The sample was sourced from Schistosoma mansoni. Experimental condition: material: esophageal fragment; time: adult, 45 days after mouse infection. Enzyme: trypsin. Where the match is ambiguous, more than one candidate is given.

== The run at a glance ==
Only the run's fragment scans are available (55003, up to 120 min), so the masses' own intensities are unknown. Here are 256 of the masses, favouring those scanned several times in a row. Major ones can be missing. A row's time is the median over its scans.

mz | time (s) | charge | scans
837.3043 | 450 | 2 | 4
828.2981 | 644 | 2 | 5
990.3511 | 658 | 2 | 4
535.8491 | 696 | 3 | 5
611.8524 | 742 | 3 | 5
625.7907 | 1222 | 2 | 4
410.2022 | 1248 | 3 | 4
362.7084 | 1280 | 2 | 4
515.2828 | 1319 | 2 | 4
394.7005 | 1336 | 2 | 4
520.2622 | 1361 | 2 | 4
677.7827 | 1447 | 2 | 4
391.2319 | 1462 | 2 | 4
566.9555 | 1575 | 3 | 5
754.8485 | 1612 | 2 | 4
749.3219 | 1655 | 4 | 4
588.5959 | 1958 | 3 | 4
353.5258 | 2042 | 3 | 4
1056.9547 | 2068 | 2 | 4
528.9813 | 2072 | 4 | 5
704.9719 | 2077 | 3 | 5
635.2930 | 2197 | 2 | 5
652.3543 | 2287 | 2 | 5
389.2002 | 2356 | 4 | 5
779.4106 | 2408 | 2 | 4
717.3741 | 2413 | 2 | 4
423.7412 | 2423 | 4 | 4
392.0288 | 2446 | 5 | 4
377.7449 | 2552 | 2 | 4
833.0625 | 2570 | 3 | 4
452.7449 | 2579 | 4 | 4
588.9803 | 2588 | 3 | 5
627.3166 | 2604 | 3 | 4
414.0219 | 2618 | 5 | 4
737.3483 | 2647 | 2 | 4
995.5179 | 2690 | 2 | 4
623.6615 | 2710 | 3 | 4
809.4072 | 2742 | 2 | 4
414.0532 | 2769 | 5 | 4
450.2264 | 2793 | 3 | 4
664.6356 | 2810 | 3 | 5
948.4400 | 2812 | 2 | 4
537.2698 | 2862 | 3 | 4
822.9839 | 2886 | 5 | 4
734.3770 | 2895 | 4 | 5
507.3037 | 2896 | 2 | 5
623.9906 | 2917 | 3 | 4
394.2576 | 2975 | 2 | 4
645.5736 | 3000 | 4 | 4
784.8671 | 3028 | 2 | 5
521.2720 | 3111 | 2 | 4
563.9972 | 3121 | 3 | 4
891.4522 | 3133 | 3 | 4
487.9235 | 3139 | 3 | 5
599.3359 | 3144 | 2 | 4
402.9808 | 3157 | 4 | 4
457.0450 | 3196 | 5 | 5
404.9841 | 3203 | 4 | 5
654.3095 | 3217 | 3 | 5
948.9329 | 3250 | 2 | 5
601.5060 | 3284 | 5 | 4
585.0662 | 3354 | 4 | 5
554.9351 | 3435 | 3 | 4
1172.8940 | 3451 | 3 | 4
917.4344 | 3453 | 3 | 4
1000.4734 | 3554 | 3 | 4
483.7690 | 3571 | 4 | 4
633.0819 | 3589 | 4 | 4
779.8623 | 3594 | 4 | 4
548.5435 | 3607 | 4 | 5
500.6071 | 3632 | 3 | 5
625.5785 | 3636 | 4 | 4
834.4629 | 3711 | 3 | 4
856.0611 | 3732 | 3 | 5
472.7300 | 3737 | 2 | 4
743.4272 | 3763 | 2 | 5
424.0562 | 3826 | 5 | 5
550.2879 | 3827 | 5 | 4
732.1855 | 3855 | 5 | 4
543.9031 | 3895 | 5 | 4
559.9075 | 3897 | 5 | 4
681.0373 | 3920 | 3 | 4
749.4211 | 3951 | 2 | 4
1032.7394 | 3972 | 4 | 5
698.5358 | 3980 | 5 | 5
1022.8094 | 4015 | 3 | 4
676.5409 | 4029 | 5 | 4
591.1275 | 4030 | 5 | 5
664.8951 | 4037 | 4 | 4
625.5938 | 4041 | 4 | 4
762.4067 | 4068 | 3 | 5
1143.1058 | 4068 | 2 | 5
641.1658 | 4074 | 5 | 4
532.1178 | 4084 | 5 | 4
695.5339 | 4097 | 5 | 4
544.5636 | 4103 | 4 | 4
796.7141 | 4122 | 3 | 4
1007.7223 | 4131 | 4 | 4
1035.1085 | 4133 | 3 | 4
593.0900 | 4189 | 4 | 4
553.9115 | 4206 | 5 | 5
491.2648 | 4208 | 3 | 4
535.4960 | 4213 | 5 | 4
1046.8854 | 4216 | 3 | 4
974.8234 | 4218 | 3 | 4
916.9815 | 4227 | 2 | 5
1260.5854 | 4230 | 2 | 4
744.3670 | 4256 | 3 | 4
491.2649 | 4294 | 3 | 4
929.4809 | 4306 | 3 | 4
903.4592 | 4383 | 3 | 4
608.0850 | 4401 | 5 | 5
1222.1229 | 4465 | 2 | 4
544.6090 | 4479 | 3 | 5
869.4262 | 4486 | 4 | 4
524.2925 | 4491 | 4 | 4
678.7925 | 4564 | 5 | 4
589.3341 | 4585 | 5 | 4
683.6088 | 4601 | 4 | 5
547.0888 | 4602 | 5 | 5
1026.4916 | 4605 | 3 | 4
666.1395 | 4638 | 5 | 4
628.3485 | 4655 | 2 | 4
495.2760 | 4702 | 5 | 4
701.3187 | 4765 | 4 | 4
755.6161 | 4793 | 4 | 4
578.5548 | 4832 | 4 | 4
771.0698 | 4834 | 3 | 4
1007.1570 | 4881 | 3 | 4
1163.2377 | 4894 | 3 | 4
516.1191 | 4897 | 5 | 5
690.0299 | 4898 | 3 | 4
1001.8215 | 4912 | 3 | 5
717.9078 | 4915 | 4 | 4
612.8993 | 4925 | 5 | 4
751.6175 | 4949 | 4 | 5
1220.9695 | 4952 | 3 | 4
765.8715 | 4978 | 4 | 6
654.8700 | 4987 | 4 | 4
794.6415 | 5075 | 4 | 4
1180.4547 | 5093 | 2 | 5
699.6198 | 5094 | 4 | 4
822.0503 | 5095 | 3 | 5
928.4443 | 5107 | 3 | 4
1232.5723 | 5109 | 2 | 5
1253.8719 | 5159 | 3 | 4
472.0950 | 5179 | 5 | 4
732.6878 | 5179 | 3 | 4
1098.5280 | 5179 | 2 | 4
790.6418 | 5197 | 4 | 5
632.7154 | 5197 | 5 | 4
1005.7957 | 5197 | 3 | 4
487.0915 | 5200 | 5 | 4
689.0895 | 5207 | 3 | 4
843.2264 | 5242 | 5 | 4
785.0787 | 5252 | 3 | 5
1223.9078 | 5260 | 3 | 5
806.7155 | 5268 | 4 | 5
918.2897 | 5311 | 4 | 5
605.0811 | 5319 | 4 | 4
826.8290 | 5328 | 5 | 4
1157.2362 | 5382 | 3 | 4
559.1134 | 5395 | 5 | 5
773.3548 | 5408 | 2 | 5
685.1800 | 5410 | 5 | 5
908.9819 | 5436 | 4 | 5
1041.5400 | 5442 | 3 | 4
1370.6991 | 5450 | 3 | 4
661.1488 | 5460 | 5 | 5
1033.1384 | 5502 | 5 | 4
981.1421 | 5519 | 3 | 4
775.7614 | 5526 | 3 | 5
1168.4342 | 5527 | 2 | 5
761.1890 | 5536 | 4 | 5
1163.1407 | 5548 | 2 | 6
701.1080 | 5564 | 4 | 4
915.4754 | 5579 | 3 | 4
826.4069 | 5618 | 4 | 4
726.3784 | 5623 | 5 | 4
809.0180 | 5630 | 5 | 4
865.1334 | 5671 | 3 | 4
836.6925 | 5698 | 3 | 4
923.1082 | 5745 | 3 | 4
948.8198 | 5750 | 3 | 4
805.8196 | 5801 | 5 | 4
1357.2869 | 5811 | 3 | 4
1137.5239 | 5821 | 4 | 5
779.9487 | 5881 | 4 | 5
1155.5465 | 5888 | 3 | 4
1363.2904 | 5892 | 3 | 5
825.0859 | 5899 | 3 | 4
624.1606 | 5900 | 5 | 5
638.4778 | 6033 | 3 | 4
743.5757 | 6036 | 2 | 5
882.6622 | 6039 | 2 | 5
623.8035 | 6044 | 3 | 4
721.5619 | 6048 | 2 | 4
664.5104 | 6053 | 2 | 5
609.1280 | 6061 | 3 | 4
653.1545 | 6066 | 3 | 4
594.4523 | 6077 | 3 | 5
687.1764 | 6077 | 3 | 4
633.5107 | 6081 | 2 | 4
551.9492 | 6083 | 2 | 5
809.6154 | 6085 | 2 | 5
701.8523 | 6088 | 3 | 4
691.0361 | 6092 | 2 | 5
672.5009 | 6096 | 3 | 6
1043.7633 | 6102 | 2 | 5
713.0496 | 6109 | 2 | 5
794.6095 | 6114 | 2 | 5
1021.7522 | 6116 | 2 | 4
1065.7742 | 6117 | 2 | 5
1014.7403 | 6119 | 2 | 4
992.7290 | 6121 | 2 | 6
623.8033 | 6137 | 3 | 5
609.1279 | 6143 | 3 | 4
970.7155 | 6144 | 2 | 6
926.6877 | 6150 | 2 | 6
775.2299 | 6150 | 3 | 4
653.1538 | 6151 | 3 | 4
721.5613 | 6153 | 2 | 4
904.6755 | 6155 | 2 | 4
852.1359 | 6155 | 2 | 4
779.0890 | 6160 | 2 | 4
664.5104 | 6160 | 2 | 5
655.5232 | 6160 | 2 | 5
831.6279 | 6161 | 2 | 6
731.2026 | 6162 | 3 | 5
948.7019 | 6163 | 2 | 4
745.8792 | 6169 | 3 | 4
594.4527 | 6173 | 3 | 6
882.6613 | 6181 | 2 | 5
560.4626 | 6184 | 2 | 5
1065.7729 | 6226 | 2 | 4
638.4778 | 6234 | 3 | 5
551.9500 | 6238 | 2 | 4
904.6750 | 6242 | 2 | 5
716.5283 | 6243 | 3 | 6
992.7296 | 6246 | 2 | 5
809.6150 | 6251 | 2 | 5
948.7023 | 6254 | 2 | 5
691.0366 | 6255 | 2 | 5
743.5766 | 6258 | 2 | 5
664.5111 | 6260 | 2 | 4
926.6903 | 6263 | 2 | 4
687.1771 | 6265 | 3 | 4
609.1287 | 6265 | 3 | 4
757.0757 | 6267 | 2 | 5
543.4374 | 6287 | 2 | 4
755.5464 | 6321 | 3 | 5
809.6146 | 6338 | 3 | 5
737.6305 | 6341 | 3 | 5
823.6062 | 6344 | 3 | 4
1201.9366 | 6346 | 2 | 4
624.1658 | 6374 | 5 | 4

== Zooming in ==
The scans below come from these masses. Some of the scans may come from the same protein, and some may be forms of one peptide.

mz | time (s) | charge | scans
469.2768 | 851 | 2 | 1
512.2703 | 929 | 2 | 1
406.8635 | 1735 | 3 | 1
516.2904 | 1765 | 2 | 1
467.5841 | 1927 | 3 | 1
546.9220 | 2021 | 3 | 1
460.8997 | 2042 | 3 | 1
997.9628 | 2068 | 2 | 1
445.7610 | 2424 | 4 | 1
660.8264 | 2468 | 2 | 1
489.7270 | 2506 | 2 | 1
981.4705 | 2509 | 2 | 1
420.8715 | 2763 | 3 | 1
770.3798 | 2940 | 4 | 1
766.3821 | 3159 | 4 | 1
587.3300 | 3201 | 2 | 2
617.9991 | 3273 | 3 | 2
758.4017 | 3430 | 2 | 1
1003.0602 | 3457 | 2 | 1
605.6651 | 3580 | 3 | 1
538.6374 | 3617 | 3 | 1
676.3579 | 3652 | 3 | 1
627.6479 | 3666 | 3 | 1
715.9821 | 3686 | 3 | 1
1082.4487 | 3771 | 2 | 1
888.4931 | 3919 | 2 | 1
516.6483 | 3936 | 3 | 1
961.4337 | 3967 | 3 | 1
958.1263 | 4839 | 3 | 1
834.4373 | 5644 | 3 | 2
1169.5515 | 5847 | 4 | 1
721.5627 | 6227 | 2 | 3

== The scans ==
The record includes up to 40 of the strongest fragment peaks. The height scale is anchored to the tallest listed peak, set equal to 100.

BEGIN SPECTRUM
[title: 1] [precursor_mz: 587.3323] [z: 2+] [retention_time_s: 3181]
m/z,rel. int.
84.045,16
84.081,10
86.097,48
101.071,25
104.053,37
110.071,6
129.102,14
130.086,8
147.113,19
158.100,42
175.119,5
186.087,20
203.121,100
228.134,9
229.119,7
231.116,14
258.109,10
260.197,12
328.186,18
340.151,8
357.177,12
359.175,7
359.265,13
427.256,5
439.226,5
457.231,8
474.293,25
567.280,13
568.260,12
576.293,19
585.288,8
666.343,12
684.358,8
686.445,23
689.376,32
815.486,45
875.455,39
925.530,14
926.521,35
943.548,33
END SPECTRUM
Assignment: MVQEVIDVIK [99%]
Ions assigned: Imm-E-H2O 84.05, Imm-K-NH3 84.08, Imm-L/I 86.10, Imm-Q 101.07, Imm-M 104.05, y1-H2O 129.10, y1-NH3 130.09, y1 147.11, a2 203.12, int. VQ 228.13, int. EV 229.12, b2 231.12, int. QE 258.11, y2 260.20, int. VID 328.19, int. VQE 357.18, b3 359.18, y3 359.27, int. VIDV 427.26, int. EVID 457.23, y4 474.29, y6 686.45, y7 815.49, y8-H2O 925.53, y8-NH3 926.52, y8 943.55

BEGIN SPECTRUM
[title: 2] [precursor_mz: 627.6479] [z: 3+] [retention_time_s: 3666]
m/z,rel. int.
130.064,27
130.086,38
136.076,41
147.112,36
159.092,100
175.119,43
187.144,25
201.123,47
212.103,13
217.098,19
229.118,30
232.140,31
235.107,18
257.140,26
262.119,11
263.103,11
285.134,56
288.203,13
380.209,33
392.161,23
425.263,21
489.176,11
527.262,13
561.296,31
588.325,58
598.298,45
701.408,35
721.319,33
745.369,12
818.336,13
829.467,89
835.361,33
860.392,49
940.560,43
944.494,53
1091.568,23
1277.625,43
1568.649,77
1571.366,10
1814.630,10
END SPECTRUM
Assignment: FNQTLADFDGAIYHLR [99%]
Ions assigned: Imm-Y 136.08, y1 175.12, b2 262.12, y2 288.20, y3 425.26, y4 588.33, y5 701.41, y7 829.47, y8 944.49, y9 1091.57, y11 1277.63

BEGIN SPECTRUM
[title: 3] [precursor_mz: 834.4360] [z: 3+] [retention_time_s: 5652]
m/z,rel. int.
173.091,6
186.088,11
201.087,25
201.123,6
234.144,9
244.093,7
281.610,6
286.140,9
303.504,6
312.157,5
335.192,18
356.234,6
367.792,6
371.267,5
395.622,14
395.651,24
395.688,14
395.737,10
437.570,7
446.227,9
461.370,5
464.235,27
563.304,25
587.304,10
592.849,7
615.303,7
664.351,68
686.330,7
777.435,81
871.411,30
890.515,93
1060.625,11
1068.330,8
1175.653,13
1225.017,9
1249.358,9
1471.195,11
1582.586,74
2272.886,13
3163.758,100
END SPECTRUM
Assignment: AEISDVANAVLDGADGLILTVETSK [99%]
Ions assigned: a2 173.09, int. AN 186.09, b2 201.09, int. IS 201.12, y2 234.14, int. DGA 244.09, int. DVA 286.14, y3 335.19, y4-H2O 446.23, y4 464.24, y5 563.30, a6 587.30, b6 615.30, y6 664.35, b7 686.33, y7 777.44, b9 871.41, y8 890.52, y10 1060.63, y11 1175.65

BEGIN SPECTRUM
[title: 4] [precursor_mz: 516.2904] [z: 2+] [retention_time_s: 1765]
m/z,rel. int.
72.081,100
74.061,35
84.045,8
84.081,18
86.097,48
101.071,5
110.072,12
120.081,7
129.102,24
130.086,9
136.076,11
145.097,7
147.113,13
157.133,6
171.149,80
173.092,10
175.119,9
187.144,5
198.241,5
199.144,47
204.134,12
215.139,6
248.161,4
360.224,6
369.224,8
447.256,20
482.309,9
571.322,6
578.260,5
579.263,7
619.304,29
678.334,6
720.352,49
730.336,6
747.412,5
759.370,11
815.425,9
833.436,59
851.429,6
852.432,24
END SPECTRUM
Assignment: VVLTGDSGVGK [99%]
Ions assigned: Imm-V 72.08, Imm-T 74.06, Imm-K-NH3 84.08, Imm-L/I 86.10, y1-H2O 129.10, y1-NH3 130.09, y1 147.11, a2 171.15, int. LT-CO 187.14, b2 199.14, y2 204.13, int. LT 215.14, y4 360.22, y5 447.26, y7 619.30, y8 720.35, y9-H2O 815.43, y9 833.44

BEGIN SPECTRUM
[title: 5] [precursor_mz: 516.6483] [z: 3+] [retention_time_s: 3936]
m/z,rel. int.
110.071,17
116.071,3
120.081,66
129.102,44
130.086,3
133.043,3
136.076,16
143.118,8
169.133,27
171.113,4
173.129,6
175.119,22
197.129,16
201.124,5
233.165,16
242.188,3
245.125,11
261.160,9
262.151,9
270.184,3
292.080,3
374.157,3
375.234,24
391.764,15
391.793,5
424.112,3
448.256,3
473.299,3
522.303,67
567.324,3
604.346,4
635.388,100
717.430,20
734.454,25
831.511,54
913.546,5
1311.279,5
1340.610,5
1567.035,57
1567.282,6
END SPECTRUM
Assignment: LKQSFLPVLFISR [99%]
Ions assigned: Imm-F 120.08, int. PV-CO 169.13, int. IS-CO 173.13, y1 175.12, int. PV 197.13, int. IS 201.12, int. FL-CO 233.17, b2 242.19, y2-NH3 245.13, int. FL 261.16, y2 262.15, y3 375.23, y4 522.30, b5 604.35, y5 635.39, b6 717.43, y6 734.45, y7 831.51, b8 913.55

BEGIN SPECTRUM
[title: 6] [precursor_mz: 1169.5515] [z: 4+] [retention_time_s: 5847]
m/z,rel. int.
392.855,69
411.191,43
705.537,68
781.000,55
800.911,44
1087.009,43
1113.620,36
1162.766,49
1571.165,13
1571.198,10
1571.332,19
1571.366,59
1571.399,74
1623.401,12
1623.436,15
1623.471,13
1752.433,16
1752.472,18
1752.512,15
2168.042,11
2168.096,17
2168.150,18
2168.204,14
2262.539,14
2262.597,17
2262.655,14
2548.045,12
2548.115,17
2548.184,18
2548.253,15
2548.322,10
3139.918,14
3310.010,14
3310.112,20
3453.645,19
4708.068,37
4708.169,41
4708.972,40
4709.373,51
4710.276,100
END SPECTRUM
Assignment: unassigned

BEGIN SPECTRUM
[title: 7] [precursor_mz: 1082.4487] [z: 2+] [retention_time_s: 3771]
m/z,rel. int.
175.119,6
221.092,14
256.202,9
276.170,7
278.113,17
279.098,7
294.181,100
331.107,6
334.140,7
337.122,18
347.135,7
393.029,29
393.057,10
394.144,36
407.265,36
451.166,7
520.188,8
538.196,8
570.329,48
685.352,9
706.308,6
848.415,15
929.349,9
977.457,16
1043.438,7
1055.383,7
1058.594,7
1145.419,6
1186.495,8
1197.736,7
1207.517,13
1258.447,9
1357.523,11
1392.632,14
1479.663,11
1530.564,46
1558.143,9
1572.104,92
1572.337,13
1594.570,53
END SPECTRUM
Assignment: [Acetyl]-MYGGSM[Oxidation]SGKDDEYDYLFK [99%]
Ions assigned: int. YG 221.09, y2-H2O 276.17, int. YGG 278.11, int. YD 279.10, y2 294.18, b2 337.12, b3 394.14, y3 407.27, b4 451.17, b5-H2O 520.19, b5 538.20, y4 570.33, y5 685.35, y6 848.42, y7 977.46, b10-NH3 1055.38, y9 1207.52, y11 1392.63, y12 1479.66, b14-CH4SO 1530.56, b14 1594.57

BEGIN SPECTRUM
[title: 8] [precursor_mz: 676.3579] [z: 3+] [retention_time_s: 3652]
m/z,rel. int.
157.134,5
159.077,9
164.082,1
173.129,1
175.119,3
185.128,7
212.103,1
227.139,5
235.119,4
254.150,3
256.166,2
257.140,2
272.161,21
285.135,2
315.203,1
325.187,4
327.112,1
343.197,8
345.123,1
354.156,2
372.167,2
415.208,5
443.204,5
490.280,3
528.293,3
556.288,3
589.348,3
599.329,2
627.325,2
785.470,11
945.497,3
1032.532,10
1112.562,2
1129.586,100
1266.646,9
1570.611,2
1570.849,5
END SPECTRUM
Assignment: SALAIASFHPSC[Carbamidomethyl]PVVAIMR [99%]
Ions assigned: int. AL-CO 157.13, b2 159.08, y1 175.12, int. AL 185.13, int. HP 235.12, b3-H2O 254.15, int. ALA 256.17, int. FH-CO 257.14, b3 272.16, int. FH 285.14, a4 315.20, b4-H2O 325.19, int. PSC[Carbamidomethyl]-H2O 327.11, b4 343.20, int. PSC[Carbamidomethyl] 345.12, int. SFH-H2O 354.16, int. SFH 372.17, int. ASFH 443.20, y4 490.28, y10-H2O^2+ 556.29, y5 589.35, y7 785.47, y8 945.50, y9 1032.53, y10-NH3 1112.56, y10 1129.59, y11 1266.65

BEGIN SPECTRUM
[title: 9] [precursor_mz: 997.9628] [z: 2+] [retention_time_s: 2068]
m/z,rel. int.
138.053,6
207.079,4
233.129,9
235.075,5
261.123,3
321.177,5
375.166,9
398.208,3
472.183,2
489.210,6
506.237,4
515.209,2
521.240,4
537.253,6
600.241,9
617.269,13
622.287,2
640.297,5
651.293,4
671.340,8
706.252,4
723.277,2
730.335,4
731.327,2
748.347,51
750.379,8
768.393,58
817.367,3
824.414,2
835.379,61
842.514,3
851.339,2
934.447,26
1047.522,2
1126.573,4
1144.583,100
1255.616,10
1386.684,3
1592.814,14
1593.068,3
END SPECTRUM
Assignment: M[Oxidation]SPYNNQPIVSPNTDSSK [99%]
Ions assigned: a2 207.08, int. PY-CO 233.13, b2 235.08, int. PY 261.12, y3 321.18, int. PYN 375.17, int. PYNN 489.21, int. PNTDS 515.21, y5 537.25, int. PYNNQ 617.27, y6 651.29, b6-NH3 706.25, b6 723.28, y7-H2O 730.34, y7-NH3 731.33, y7 748.35, y8-H2O 817.37, y8 835.38, b7 851.34, y9 934.45, y10 1047.52, y11-H2O 1126.57, y11 1144.58, y12-NH3 1255.62, y13 1386.68

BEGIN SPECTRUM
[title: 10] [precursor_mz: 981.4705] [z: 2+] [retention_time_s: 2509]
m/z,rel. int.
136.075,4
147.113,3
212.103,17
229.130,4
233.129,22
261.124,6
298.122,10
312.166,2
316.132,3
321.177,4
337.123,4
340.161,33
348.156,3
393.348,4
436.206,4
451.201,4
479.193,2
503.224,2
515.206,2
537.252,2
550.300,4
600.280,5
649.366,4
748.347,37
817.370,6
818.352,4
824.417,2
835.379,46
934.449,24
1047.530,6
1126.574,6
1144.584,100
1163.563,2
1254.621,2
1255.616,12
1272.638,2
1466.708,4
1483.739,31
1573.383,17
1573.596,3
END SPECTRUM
Assignment: MSPYPNQPIVSPNTDSSK [99%]
Ions assigned: Imm-Y 136.08, y1 147.11, int. PN 212.10, int. PY-CO 233.13, int. PY 261.12, b3-H2O 298.12, b3 316.13, y3 321.18, int. PNQ 340.16, int. SPY 348.16, y4 436.21, a4 451.20, b4 479.19, int. YPNQ 503.22, int. PNTDS 515.21, y5 537.25, int. PNQPI 550.30, int. PYPNQ 600.28, int. PNQPIV 649.37, y7 748.35, y8-H2O 817.37, b7 818.35, y8 835.38, y9 934.45, y10 1047.53, y11-H2O 1126.57, y11 1144.58, y12-H2O 1254.62, y12-NH3 1255.62, y12 1272.64, y14-NH3 1466.71, y14 1483.74

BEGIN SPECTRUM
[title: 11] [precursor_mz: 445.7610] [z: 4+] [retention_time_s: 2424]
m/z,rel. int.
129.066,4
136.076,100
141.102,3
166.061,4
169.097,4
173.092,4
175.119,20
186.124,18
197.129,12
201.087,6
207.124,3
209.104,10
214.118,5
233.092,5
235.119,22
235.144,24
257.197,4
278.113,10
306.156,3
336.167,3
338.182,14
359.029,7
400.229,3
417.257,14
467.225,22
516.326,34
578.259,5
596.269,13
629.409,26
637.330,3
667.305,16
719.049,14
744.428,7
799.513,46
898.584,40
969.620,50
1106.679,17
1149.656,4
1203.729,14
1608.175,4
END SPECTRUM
Assignment: VYNVTPHAVGIIVNKR [99%]
Ions assigned: Imm-Y 136.08, y1 175.12, int. NV-CO 186.12, int. PH-CO 207.12, int. HA 209.10, int. NV 214.12, int. PH 235.12, a2 235.14, int. YN 278.11, int. PHA 306.16, int. TPH 336.17, y3-NH3 400.23, y3 417.26, y4 516.33, y5 629.41, y7 799.51, y8 898.58, y9 969.62, y10 1106.68, y11 1203.73

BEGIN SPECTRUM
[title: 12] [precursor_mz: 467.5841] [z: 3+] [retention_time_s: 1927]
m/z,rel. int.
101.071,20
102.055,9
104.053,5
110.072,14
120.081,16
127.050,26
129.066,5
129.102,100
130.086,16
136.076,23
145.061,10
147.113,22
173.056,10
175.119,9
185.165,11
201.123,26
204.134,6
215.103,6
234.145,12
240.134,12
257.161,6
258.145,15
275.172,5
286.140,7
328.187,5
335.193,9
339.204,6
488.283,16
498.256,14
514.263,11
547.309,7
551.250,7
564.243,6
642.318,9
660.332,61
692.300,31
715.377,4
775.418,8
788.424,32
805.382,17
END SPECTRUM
Assignment: GDIVDIKGDGGVQK [99%]
Ions assigned: Imm-Q 101.07, y1-H2O 129.10, y1-NH3 130.09, a2 145.06, y1 147.11, b2 173.06, y2-H2O 257.16, a3 258.15, y2 275.17, b3 286.14, int. DIV 328.19, y5 488.28, y7-H2O 642.32, y7 660.33, y8 788.42

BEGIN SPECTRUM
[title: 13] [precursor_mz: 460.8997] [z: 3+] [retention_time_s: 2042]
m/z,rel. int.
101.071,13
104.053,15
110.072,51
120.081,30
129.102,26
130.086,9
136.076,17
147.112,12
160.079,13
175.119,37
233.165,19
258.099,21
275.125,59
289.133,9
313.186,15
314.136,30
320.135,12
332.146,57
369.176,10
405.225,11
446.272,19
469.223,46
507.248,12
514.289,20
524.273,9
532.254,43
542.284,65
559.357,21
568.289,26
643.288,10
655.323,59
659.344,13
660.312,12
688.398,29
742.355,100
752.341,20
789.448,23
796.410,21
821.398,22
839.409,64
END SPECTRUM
Assignment: HHGPLPSSVYMR [99%]
Ions assigned: Imm-M 104.05, Imm-H 110.07, Imm-Y 136.08, y1 175.12, b2 275.13, y2-NH3 289.13, b3-H2O 314.14, b3 332.15, int. HGPL 405.23, y3 469.22, a5 514.29, b5-H2O 524.27, b5 542.28, y4 568.29, y5 655.32, y6 742.36, y7-H2O 821.40, y7 839.41

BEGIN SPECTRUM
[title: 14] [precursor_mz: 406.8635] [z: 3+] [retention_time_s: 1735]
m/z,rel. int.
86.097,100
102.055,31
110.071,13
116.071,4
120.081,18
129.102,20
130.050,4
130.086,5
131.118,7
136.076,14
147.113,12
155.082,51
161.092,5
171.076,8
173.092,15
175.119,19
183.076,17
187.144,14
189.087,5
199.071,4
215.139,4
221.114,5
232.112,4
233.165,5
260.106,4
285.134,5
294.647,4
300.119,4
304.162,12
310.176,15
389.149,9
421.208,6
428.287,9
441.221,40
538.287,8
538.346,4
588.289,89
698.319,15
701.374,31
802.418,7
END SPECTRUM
Assignment: EAESTIFHER [99%]
Ions assigned: Imm-L/I 86.10, a1 102.06, Imm-H 110.07, Imm-F 120.08, int. ST-CO 161.09, int. ST-H2O 171.08, a2 173.09, y1 175.12, b2-H2O 183.08, int. TI-CO 187.14, int. ST 189.09, int. TI 215.14, y3^2+ 221.11, int. FH 285.13, y4^2+ 294.65, y2 304.16, y3 441.22, y4 588.29, y5 701.37, y6 802.42

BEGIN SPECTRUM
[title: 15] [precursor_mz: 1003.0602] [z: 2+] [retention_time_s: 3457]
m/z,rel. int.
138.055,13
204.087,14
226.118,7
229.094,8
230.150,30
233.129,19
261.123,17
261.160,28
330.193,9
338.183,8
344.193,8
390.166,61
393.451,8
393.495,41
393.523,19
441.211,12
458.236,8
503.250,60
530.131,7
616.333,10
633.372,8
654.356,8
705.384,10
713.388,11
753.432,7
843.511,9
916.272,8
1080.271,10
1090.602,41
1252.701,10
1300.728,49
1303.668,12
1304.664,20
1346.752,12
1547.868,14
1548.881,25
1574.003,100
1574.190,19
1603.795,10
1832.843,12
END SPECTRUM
Assignment: TKNNPVVTVHPLPYELIA [90%]
Ions assigned: b2 230.15, int. TVH 338.18, b3 344.19, int. PYE 390.17, b4-NH3 441.21, b4 458.24, int. LPYE 503.25, int. PYELI 616.33, int. PVVTVH 633.37, b6 654.36, y6 705.38, int. PLPYEL 713.39, b7 753.43, b10 1090.60, y11 1252.70, b12 1300.73, y14 1547.87, y14 isotope 1548.88

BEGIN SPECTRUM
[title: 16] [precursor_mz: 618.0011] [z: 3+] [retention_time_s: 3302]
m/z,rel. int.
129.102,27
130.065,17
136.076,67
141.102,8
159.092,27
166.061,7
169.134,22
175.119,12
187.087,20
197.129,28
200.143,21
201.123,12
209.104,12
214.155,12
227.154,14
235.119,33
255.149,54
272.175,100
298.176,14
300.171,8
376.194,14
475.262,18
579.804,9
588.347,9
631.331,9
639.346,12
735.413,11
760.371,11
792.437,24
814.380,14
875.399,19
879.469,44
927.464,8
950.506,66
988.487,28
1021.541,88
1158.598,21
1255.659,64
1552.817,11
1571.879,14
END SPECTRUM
Assignment: WIPVTPHAASGFLVSNR [99%]
Ions assigned: Imm-W 159.09, int. PV-CO 169.13, y1 175.12, int. PV 197.13, int. VT 201.12, int. HA 209.10, int. PH 235.12, a2 272.18, int. PVT 298.18, b2 300.17, y3 376.19, y4 475.26, y11^2+ 579.80, y5 588.35, y6 735.41, y7 792.44, y8 879.47, y9 950.51, y10 1021.54, y11 1158.60, y12 1255.66, y15 1552.82

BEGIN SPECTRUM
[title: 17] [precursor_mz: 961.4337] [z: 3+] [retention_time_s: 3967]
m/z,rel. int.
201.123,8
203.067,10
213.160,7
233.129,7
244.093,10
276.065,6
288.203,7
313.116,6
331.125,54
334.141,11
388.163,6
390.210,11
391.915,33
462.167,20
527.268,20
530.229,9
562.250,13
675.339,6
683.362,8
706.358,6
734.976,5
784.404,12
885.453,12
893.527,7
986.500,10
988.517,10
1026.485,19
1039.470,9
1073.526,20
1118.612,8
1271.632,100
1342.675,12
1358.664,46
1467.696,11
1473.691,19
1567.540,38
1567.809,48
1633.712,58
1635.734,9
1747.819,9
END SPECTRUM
Assignment: SDQMIDLFDAIC[Carbamidomethyl]DSPTSTTTGVHSQR [99%]
Ions assigned: b2 203.07, int. DQ 244.09, int. C[Carbamidomethyl]D 276.07, b3-H2O 313.12, b3 331.13, int. FDA 334.14, y3 390.21, b4 462.17, y4 527.27, y6 683.36, y7 784.40, y8 885.45, y9 986.50, y10 1073.53, y12 1271.63, y13 1358.66, y14 1473.69, y15 1633.71

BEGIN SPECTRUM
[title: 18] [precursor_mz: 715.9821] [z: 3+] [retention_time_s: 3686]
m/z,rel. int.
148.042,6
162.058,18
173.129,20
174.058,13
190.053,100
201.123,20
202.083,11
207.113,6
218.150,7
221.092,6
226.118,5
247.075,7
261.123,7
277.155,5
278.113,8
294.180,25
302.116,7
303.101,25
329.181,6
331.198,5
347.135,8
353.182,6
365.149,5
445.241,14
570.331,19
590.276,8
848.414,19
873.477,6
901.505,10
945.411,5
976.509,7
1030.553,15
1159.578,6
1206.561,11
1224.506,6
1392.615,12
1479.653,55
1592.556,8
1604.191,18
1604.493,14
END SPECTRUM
Assignment: [Acetyl]-M[Oxidation]YGGSISGEDDKYDYLFK [90%]
Ions assigned: a1 162.06, int. SI-CO 173.13, b1 190.05, int. SI 201.12, int. GGS 202.08, int. YG 221.09, y2-NH3 277.16, int. YGG 278.11, y2 294.18, y4 570.33, y6 848.41, y7 976.51, y9 1206.56, y11 1392.62, y12 1479.65

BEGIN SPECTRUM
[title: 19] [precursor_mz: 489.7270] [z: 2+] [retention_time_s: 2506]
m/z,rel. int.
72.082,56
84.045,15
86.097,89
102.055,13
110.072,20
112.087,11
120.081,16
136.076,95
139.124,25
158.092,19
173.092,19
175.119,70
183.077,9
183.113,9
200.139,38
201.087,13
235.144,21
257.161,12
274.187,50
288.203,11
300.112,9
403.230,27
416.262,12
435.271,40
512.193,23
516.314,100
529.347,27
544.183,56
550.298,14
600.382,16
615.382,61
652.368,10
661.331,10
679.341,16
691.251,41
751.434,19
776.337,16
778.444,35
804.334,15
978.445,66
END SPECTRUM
Assignment: C[Pyro-carbamidomethyl]REDFLR [75%]
Ions assigned: Imm-E-H2O 84.05, Imm-L/I 86.10, Imm-E 102.06, Imm-R-NH3 112.09, Imm-F 120.08, y1-NH3 158.09, y1 175.12, y2 288.20, b2 300.11, y3 435.27, b4 544.18, y4 550.30, y5-H2O 661.33, y5 679.34, b5 691.25, a6 776.34, b6 804.33, precursor 978.45

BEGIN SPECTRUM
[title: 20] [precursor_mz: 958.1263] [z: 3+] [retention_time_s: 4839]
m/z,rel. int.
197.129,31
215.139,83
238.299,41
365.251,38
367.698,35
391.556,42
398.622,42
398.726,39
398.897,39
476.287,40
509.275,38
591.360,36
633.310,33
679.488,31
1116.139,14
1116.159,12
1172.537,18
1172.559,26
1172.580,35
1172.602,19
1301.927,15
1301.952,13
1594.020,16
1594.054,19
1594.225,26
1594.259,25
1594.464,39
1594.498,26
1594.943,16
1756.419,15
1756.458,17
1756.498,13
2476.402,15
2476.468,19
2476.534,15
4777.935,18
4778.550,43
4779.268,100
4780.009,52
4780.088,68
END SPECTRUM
Assignment: unassigned

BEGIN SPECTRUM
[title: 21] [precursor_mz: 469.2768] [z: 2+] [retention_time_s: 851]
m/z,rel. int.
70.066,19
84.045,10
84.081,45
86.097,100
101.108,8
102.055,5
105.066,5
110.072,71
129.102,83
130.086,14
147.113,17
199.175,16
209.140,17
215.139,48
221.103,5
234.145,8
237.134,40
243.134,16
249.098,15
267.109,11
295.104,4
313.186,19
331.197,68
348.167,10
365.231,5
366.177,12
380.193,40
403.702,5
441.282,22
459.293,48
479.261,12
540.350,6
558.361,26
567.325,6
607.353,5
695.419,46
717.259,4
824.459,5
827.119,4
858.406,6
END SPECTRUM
Assignment: IEHVKPSK [99%]
Ions assigned: Imm-P 70.07, Imm-E-H2O 84.05, Imm-K-NH3 84.08, Imm-L/I 86.10, Imm-K 101.11, Imm-E 102.06, Imm-H 110.07, y1-H2O 129.10, y1-NH3 130.09, y1 147.11, int. HV-CO 209.14, a2 215.14, y2 234.15, int. HV 237.13, b2 243.13, int. EH-H2O 249.10, int. EH 267.11, y3-H2O 313.19, y3 331.20, int. EHV-H2O 348.17, int. HVK 365.23, int. EHV 366.18, b3 380.19, y4-H2O 441.28, y4 459.29, b4 479.26, y5-H2O 540.35, y5 558.36, b5 607.35, y6 695.42, y7 824.46

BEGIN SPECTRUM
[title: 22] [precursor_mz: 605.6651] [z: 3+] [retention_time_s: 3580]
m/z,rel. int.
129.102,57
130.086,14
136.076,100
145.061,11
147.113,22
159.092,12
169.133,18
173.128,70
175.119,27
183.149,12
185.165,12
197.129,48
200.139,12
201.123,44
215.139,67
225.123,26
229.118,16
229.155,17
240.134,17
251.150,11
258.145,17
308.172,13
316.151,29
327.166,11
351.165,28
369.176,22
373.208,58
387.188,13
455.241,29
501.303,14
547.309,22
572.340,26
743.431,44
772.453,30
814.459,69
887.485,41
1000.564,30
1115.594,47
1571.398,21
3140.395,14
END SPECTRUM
Assignment: ELGSLSIDLDSLAKPEK [99%]
Ions assigned: y1-H2O 129.10, y1-NH3 130.09, y1 147.11, a2 215.14, b2-H2O 225.12, y2-H2O 258.15, int. SID 316.15, b4-H2O 369.18, y3 373.21, b4 387.19, y4 501.30, y5 572.34, y7 772.45, y8 887.49, y9 1000.56, y10 1115.59

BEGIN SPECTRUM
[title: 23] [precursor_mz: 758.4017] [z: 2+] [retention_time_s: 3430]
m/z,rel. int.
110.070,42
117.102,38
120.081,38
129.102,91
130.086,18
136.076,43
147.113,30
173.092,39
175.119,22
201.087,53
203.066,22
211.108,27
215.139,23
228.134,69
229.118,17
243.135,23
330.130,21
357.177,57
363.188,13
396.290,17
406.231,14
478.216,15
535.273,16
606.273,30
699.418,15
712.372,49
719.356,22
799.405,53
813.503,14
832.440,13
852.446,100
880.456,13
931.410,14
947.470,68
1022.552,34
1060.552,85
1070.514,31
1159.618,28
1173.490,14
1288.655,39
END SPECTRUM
Assignment: VQEVIDLIQDSEK [99%]
Ions assigned: y1-H2O 129.10, y1-NH3 130.09, y1 147.11, b2-NH3 211.11, b2 228.13, b3 357.18, y3 363.19, y4 478.22, y5 606.27, y6 719.36, y7 832.44, y8 947.47, y9 1060.55, y10 1159.62, y11 1288.66

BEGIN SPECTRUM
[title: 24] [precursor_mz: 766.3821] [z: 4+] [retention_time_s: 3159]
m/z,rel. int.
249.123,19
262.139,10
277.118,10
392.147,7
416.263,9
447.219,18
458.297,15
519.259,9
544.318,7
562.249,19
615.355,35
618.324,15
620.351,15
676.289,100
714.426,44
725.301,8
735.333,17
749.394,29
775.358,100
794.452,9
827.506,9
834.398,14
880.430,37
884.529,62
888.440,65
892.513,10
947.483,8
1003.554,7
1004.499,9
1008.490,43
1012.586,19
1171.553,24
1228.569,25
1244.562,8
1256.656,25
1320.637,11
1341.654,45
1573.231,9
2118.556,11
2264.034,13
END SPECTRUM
Assignment: LAVAHQEMQYGISEGKFDAVIVNDNADK [90%]
Ions assigned: y2 262.14, y4 447.22, y5 562.25, b6 620.35, y6 676.29, b7 749.39, y7 775.36, b8 880.43, y8 888.44, b9 1008.49, b10 1171.55, b11 1228.57, y12 1320.64, b12 1341.65
Probable co-eluting peptide: FEDEQGLVAQLQR [z=2] - b2 277.12, b3 392.15, y3 416.26, y4 544.32, y5 615.36, y6 714.43, y7 827.51, y8 884.53, y9 1012.59, y11 1256.66

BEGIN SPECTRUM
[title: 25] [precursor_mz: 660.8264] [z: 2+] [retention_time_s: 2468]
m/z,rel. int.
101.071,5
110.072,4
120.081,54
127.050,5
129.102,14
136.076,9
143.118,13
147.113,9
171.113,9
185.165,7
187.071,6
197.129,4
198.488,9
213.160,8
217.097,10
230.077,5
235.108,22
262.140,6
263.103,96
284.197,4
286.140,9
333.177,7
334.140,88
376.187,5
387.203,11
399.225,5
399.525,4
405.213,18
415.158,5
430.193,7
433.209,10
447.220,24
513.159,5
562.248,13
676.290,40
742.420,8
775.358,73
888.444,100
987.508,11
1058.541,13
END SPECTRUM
Compared with scan 24, the neutral mass is about 1741.86 Da lighter. The peaks in common include scan 24's y2, y4, y5, y6, y7 and y8.
Assignment: FDAVIVNDNADK [99%]
Ions assigned: Imm-F 120.08, y1-H2O 129.10, int. AV-CO 143.12, y1 147.11, int. AV 171.11, int. VI-CO 185.17, int. DA 187.07, int. VI 213.16, int. ND 230.08, a2 235.11, y2 262.14, b2 263.10, int. AVI 284.20, int. DAV 286.14, y3 333.18, b3 334.14, int. DAVI 399.23, a4 405.21, int. NDNA 415.16, y4-NH3 430.19, b4 433.21, y4 447.22, y5 562.25, y6 676.29, y7 775.36, y8 888.44, y9 987.51, y10 1058.54

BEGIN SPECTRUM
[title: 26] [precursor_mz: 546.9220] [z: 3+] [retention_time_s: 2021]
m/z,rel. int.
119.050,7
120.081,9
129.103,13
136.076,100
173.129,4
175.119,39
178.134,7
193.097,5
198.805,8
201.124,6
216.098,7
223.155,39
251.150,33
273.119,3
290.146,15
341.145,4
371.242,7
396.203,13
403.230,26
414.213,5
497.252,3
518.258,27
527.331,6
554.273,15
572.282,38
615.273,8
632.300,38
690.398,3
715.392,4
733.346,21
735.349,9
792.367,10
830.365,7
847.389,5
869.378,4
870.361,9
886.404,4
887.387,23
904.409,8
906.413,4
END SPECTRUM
Assignment: HIYTGYGNTNDLDR [99%]
Ions assigned: Imm-Y 136.08, y1 175.12, int. NT 216.10, a2 223.16, b2 251.15, y2-NH3 273.12, y2 290.15, b3-H2O 396.20, y3 403.23, b3 414.21, b4-H2O 497.25, y4 518.26, b5-H2O 554.27, b5 572.28, y5-NH3 615.27, y5 632.30, y6 733.35, b6 735.35, b7 792.37, y7-NH3 830.37, y7 847.39, y8-H2O 886.40, y8-NH3 887.39, y8 904.41, b8 906.41

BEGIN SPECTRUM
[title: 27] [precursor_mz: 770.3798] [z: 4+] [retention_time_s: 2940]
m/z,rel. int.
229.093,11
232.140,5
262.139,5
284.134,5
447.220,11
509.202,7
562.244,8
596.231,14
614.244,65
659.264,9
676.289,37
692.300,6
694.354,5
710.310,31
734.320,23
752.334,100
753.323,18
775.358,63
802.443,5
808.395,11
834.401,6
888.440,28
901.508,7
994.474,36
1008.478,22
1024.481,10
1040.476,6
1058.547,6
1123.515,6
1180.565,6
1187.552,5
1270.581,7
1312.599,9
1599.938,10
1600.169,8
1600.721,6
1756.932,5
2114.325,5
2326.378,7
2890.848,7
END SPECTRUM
Relative to scan 24, this peptide measures about 15.99 Da heavier. Shared peaks include scan 24's y2, y4, y5, y6, y7 and y8. Moved by the same mass: that scan's b9 to 1024.48, b10 to 1187.55.
Assignment: LAVAHQEM[Oxidation]QYGISEGKFDAVIVNDNADK [90%]
Ions assigned: y2 262.14, y4 447.22, y5 562.24, y6-NH3 659.26, y6 676.29, y7 775.36, y8 888.44, b9 1024.48, y10 1058.55, b10 1187.55

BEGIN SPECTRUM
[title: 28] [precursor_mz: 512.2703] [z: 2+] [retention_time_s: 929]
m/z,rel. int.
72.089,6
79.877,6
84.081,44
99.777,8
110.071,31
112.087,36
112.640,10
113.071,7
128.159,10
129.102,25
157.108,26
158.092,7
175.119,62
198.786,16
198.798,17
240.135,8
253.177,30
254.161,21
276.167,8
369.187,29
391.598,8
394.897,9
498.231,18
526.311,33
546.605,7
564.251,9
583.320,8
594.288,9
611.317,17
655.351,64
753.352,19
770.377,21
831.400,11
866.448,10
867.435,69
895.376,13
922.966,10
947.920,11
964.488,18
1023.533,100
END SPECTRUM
Assignment: RPDEIHTR [99%]
Ions assigned: Imm-H 110.07, Imm-R-NH3 112.09, y1-H2O 157.11, y1-NH3 158.09, y1 175.12, b2 254.16, y2 276.17, b3 369.19, b4 498.23, y4 526.31, a5 583.32, b5-NH3 594.29, b5 611.32, y5 655.35, y6-NH3 753.35, y6 770.38, b7-H2O 831.40, y7 867.44, precursor 1023.53

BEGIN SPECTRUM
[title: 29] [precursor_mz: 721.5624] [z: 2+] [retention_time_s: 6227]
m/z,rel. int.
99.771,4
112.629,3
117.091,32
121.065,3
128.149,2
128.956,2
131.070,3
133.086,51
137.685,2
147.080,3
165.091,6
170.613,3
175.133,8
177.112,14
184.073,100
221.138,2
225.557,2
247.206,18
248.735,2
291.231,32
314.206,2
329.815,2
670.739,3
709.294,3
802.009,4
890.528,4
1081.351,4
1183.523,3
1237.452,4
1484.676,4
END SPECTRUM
Assignment: no reliable match

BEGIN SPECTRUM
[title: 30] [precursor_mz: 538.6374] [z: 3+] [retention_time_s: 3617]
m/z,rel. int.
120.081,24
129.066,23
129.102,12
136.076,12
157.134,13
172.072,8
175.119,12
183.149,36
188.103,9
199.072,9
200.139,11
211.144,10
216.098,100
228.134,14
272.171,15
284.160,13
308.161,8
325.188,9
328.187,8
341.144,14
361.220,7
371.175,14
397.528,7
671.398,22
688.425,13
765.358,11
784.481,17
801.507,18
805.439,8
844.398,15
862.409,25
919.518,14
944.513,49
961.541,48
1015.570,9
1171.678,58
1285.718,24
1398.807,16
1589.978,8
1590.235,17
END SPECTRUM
Assignment: TNINPIC[Carbamidomethyl]IFIRPR [99%]
Ions assigned: Imm-F 120.08, y1 175.12, int. PI-CO 183.15, a2 188.10, b2-NH3 199.07, int. NI-CO 200.14, int. PI 211.14, b2 216.10, int. NI 228.13, y2 272.17, int. INP 325.19, int. PIC[Carbamidomethyl] 371.18, y5-NH3 671.40, y5 688.43, y6-NH3 784.48, y6 801.51, y7-NH3 944.51, y7 961.54, y9 1171.68, y10 1285.72, y11 1398.81

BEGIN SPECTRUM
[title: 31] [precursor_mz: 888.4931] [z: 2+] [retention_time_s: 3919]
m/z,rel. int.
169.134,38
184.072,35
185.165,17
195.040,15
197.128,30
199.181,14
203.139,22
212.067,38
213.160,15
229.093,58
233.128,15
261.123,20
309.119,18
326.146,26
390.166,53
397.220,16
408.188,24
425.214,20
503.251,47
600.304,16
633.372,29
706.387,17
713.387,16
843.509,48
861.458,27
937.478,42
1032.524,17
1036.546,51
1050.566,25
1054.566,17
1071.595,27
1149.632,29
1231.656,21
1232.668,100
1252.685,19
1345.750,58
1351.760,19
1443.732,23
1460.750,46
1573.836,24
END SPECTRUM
Compared with scan 15, the neutral mass is about 229.13 Da lighter. Shared peaks include that scan's y11. Shifted by that mass: scan 15's b6 to 425.21 (b4 here), b10 to 861.46 (b8 here), b12 to 1071.60 (b10 here).
Assignment: NNPVVTVHPLPYELIA [99%]
Ions assigned: y2 203.14, b2-NH3 212.07, b2 229.09, b3-NH3 309.12, b3 326.15, int. PYE 390.17, a4 397.22, b4-NH3 408.19, b4 425.21, int. LPYE 503.25, int. PLPYE 600.30, int. PVVTVH 633.37, b7-H2O 706.39, int. PLPYEL 713.39, b8 861.46, b10-NH3 1054.57, b10 1071.60, y11 1252.69, y12 1351.76, b13-NH3 1443.73, b13 1460.75, b14 1573.84

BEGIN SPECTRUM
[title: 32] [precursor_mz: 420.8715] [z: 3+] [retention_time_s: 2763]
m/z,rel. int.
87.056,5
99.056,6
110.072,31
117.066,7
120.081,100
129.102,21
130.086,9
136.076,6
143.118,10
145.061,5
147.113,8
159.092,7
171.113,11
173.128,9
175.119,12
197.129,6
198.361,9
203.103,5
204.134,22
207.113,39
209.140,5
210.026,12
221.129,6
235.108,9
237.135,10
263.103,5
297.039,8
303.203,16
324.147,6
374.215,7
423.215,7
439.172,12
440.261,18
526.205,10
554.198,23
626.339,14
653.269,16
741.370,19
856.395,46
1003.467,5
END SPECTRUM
Assignment: LGSFDDWHVGK [99%]
Ions assigned: Imm-H 110.07, int. GS-CO 117.07, Imm-F 120.08, y1-H2O 129.10, y1-NH3 130.09, a2 143.12, int. GS 145.06, y1 147.11, Imm-W 159.09, b2 171.11, y2 204.13, int. SF-CO 207.11, int. HV-CO 209.14, int. SF 235.11, int. HV 237.14, int. FD 263.10, y3 303.20, int. WH 324.15, int. WHV 423.22, int. DWH 439.17, y4 440.26, int. DDWH 554.20, y5 626.34, y6 741.37, y7 856.40, y8 1003.47

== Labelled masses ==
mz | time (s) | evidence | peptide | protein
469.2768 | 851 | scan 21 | IEHVKPSK | Large ribosomal subunit protein eL21 (G4VEA9)
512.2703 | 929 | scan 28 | RPDEIHTR | guanylate kinase (A0A3Q0KMR2)
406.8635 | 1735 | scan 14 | EAESTIFHER | Pyruvate kinase (A0A5K4EZZ9)
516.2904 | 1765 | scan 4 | VVLTGDSGVGK | Ras-related protein Rab-25 (A0AA82N7T2)
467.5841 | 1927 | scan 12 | GDIVDIKGDGGVQK | Large ribosomal subunit protein eL21 (G4VEA9)
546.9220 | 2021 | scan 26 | HIYTGYGNTNDLDR | Epsin 4/enthoprotin, putative (A0A3Q0KN75)
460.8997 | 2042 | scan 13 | HHGPLPSSVYMR | Large ribosomal subunit protein eL21 (G4VEA9)
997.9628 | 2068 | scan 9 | M[Oxidation]SPYNNQPIVSPNTDSSK | a variant or close relative of Ras-related protein Rab-25 (A0AA82N7T2)
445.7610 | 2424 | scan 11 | VYNVTPHAVGIIVNKR | Large ribosomal subunit protein eL21 (G4VEA9)
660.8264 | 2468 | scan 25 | FDAVIVNDNADK | guanylate kinase (A0A3Q0KMR2)
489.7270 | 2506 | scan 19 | C[Pyro-carbamidomethyl]REDFLR (uncertain) | Large ribosomal subunit protein eL21 (G4VEA9), if the peptide is right
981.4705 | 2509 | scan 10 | MSPYPNQPIVSPNTDSSK | Ras-related protein Rab-25 (A0AA82N7T2)
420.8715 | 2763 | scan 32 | LGSFDDWHVGK | Epsin 4/enthoprotin, putative (A0A3Q0KN75)
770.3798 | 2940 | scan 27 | LAVAHQEM[Oxidation]QYGISEGKFDAVIVNDNADK | guanylate kinase (A0A3Q0KMR2)
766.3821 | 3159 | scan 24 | LAVAHQEMQYGISEGKFDAVIVNDNADK | guanylate kinase (A0A3Q0KMR2)
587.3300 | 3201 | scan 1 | MVQEVIDVIK | guanylate kinase (A0A3Q0KMR2)
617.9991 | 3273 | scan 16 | WIPVTPHAASGFLVSNR | Glycerophosphocholine phosphodiesterase (A0A3Q0KG47)
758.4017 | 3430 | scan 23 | VQEVIDLIQDSEK | Epsin 4/enthoprotin, putative (A0A3Q0KN75)
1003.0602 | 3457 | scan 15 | TKNNPVVTVHPLPYELIA | Large ribosomal subunit protein eL21 (G4VEA9)
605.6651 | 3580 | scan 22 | ELGSLSIDLDSLAKPEK | Epsin 4/enthoprotin, putative (A0A3Q0KN75)
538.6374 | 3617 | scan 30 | TNINPIC[Carbamidomethyl]IFIRPR | guanylate kinase (A0A3Q0KMR2)
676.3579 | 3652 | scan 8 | SALAIASFHPSC[Carbamidomethyl]PVVAIMR | Pyruvate kinase (A0A5K4EZZ9)
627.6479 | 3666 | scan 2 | FNQTLADFDGAIYHLR | Putative arp2/3 (A0A3Q0KL93)
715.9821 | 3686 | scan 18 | [Acetyl]-M[Oxidation]YGGSISGEDDKYDYLFK | Ras-related protein Rab-25 (A0AA82N7T2)
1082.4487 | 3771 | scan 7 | [Acetyl]-MYGGSM[Oxidation]SGKDDEYDYLFK | a variant or close relative of Ras-related protein Rab-25 (A0AA82N7T2)
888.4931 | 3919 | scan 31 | NNPVVTVHPLPYELIA | Large ribosomal subunit protein eL21 (G4VEA9)
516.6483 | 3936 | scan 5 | LKQSFLPVLFISR | Glycerophosphocholine phosphodiesterase (A0A3Q0KG47)
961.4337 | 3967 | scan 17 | SDQMIDLFDAIC[Carbamidomethyl]DSPTSTTTGVHSQR | Epsin 4/enthoprotin, putative (A0A3Q0KN75)
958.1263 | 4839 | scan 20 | unknown | -
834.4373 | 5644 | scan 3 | AEISDVANAVLDGADGLILTVETSK | Pyruvate kinase (A0A5K4EZZ9)
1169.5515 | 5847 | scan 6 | unknown | -
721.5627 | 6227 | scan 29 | unknown | -

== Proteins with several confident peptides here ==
- Scans 1, 24, 25, 27, 28 and 30: 5 peptides of guanylate kinase (A0A3Q0KMR2). These scans cover residues 49-56, 118-130 and 154-191 of its 196 residues.
- Scans 3, 8 and 14: 3 peptides of Pyruvate kinase (A0A5K4EZZ9). These scans cover residues 339-363, 380-389 and 437-455 of its 550 residues.
- Scans 4, 7, 9, 10 and 18: 5 peptides of Ras-related protein Rab-25 (A0AA82N7T2) or of its close relatives.
- Scans 5 and 16: 2 peptides of Glycerophosphocholine phosphodiesterase (A0A3Q0KG47). These scans cover residues 66-82 and 410-422 of its 538 residues.
- Scans 11, 12, 13, 15, 21 and 31: 6 peptides of Large ribosomal subunit protein eL21 (G4VEA9). These scans cover residues 21-32, 37-50, 64-79, 93-100 and 143-160 of its 160 residues. Scan 19 may belong here too.
- Scans 17, 22, 23, 26 and 32: 5 peptides of Epsin 4/enthoprotin, putative (A0A3Q0KN75). These scans cover residues 134-146, 159-172, 227-237, 393-418 and 546-562 of its 583 residues.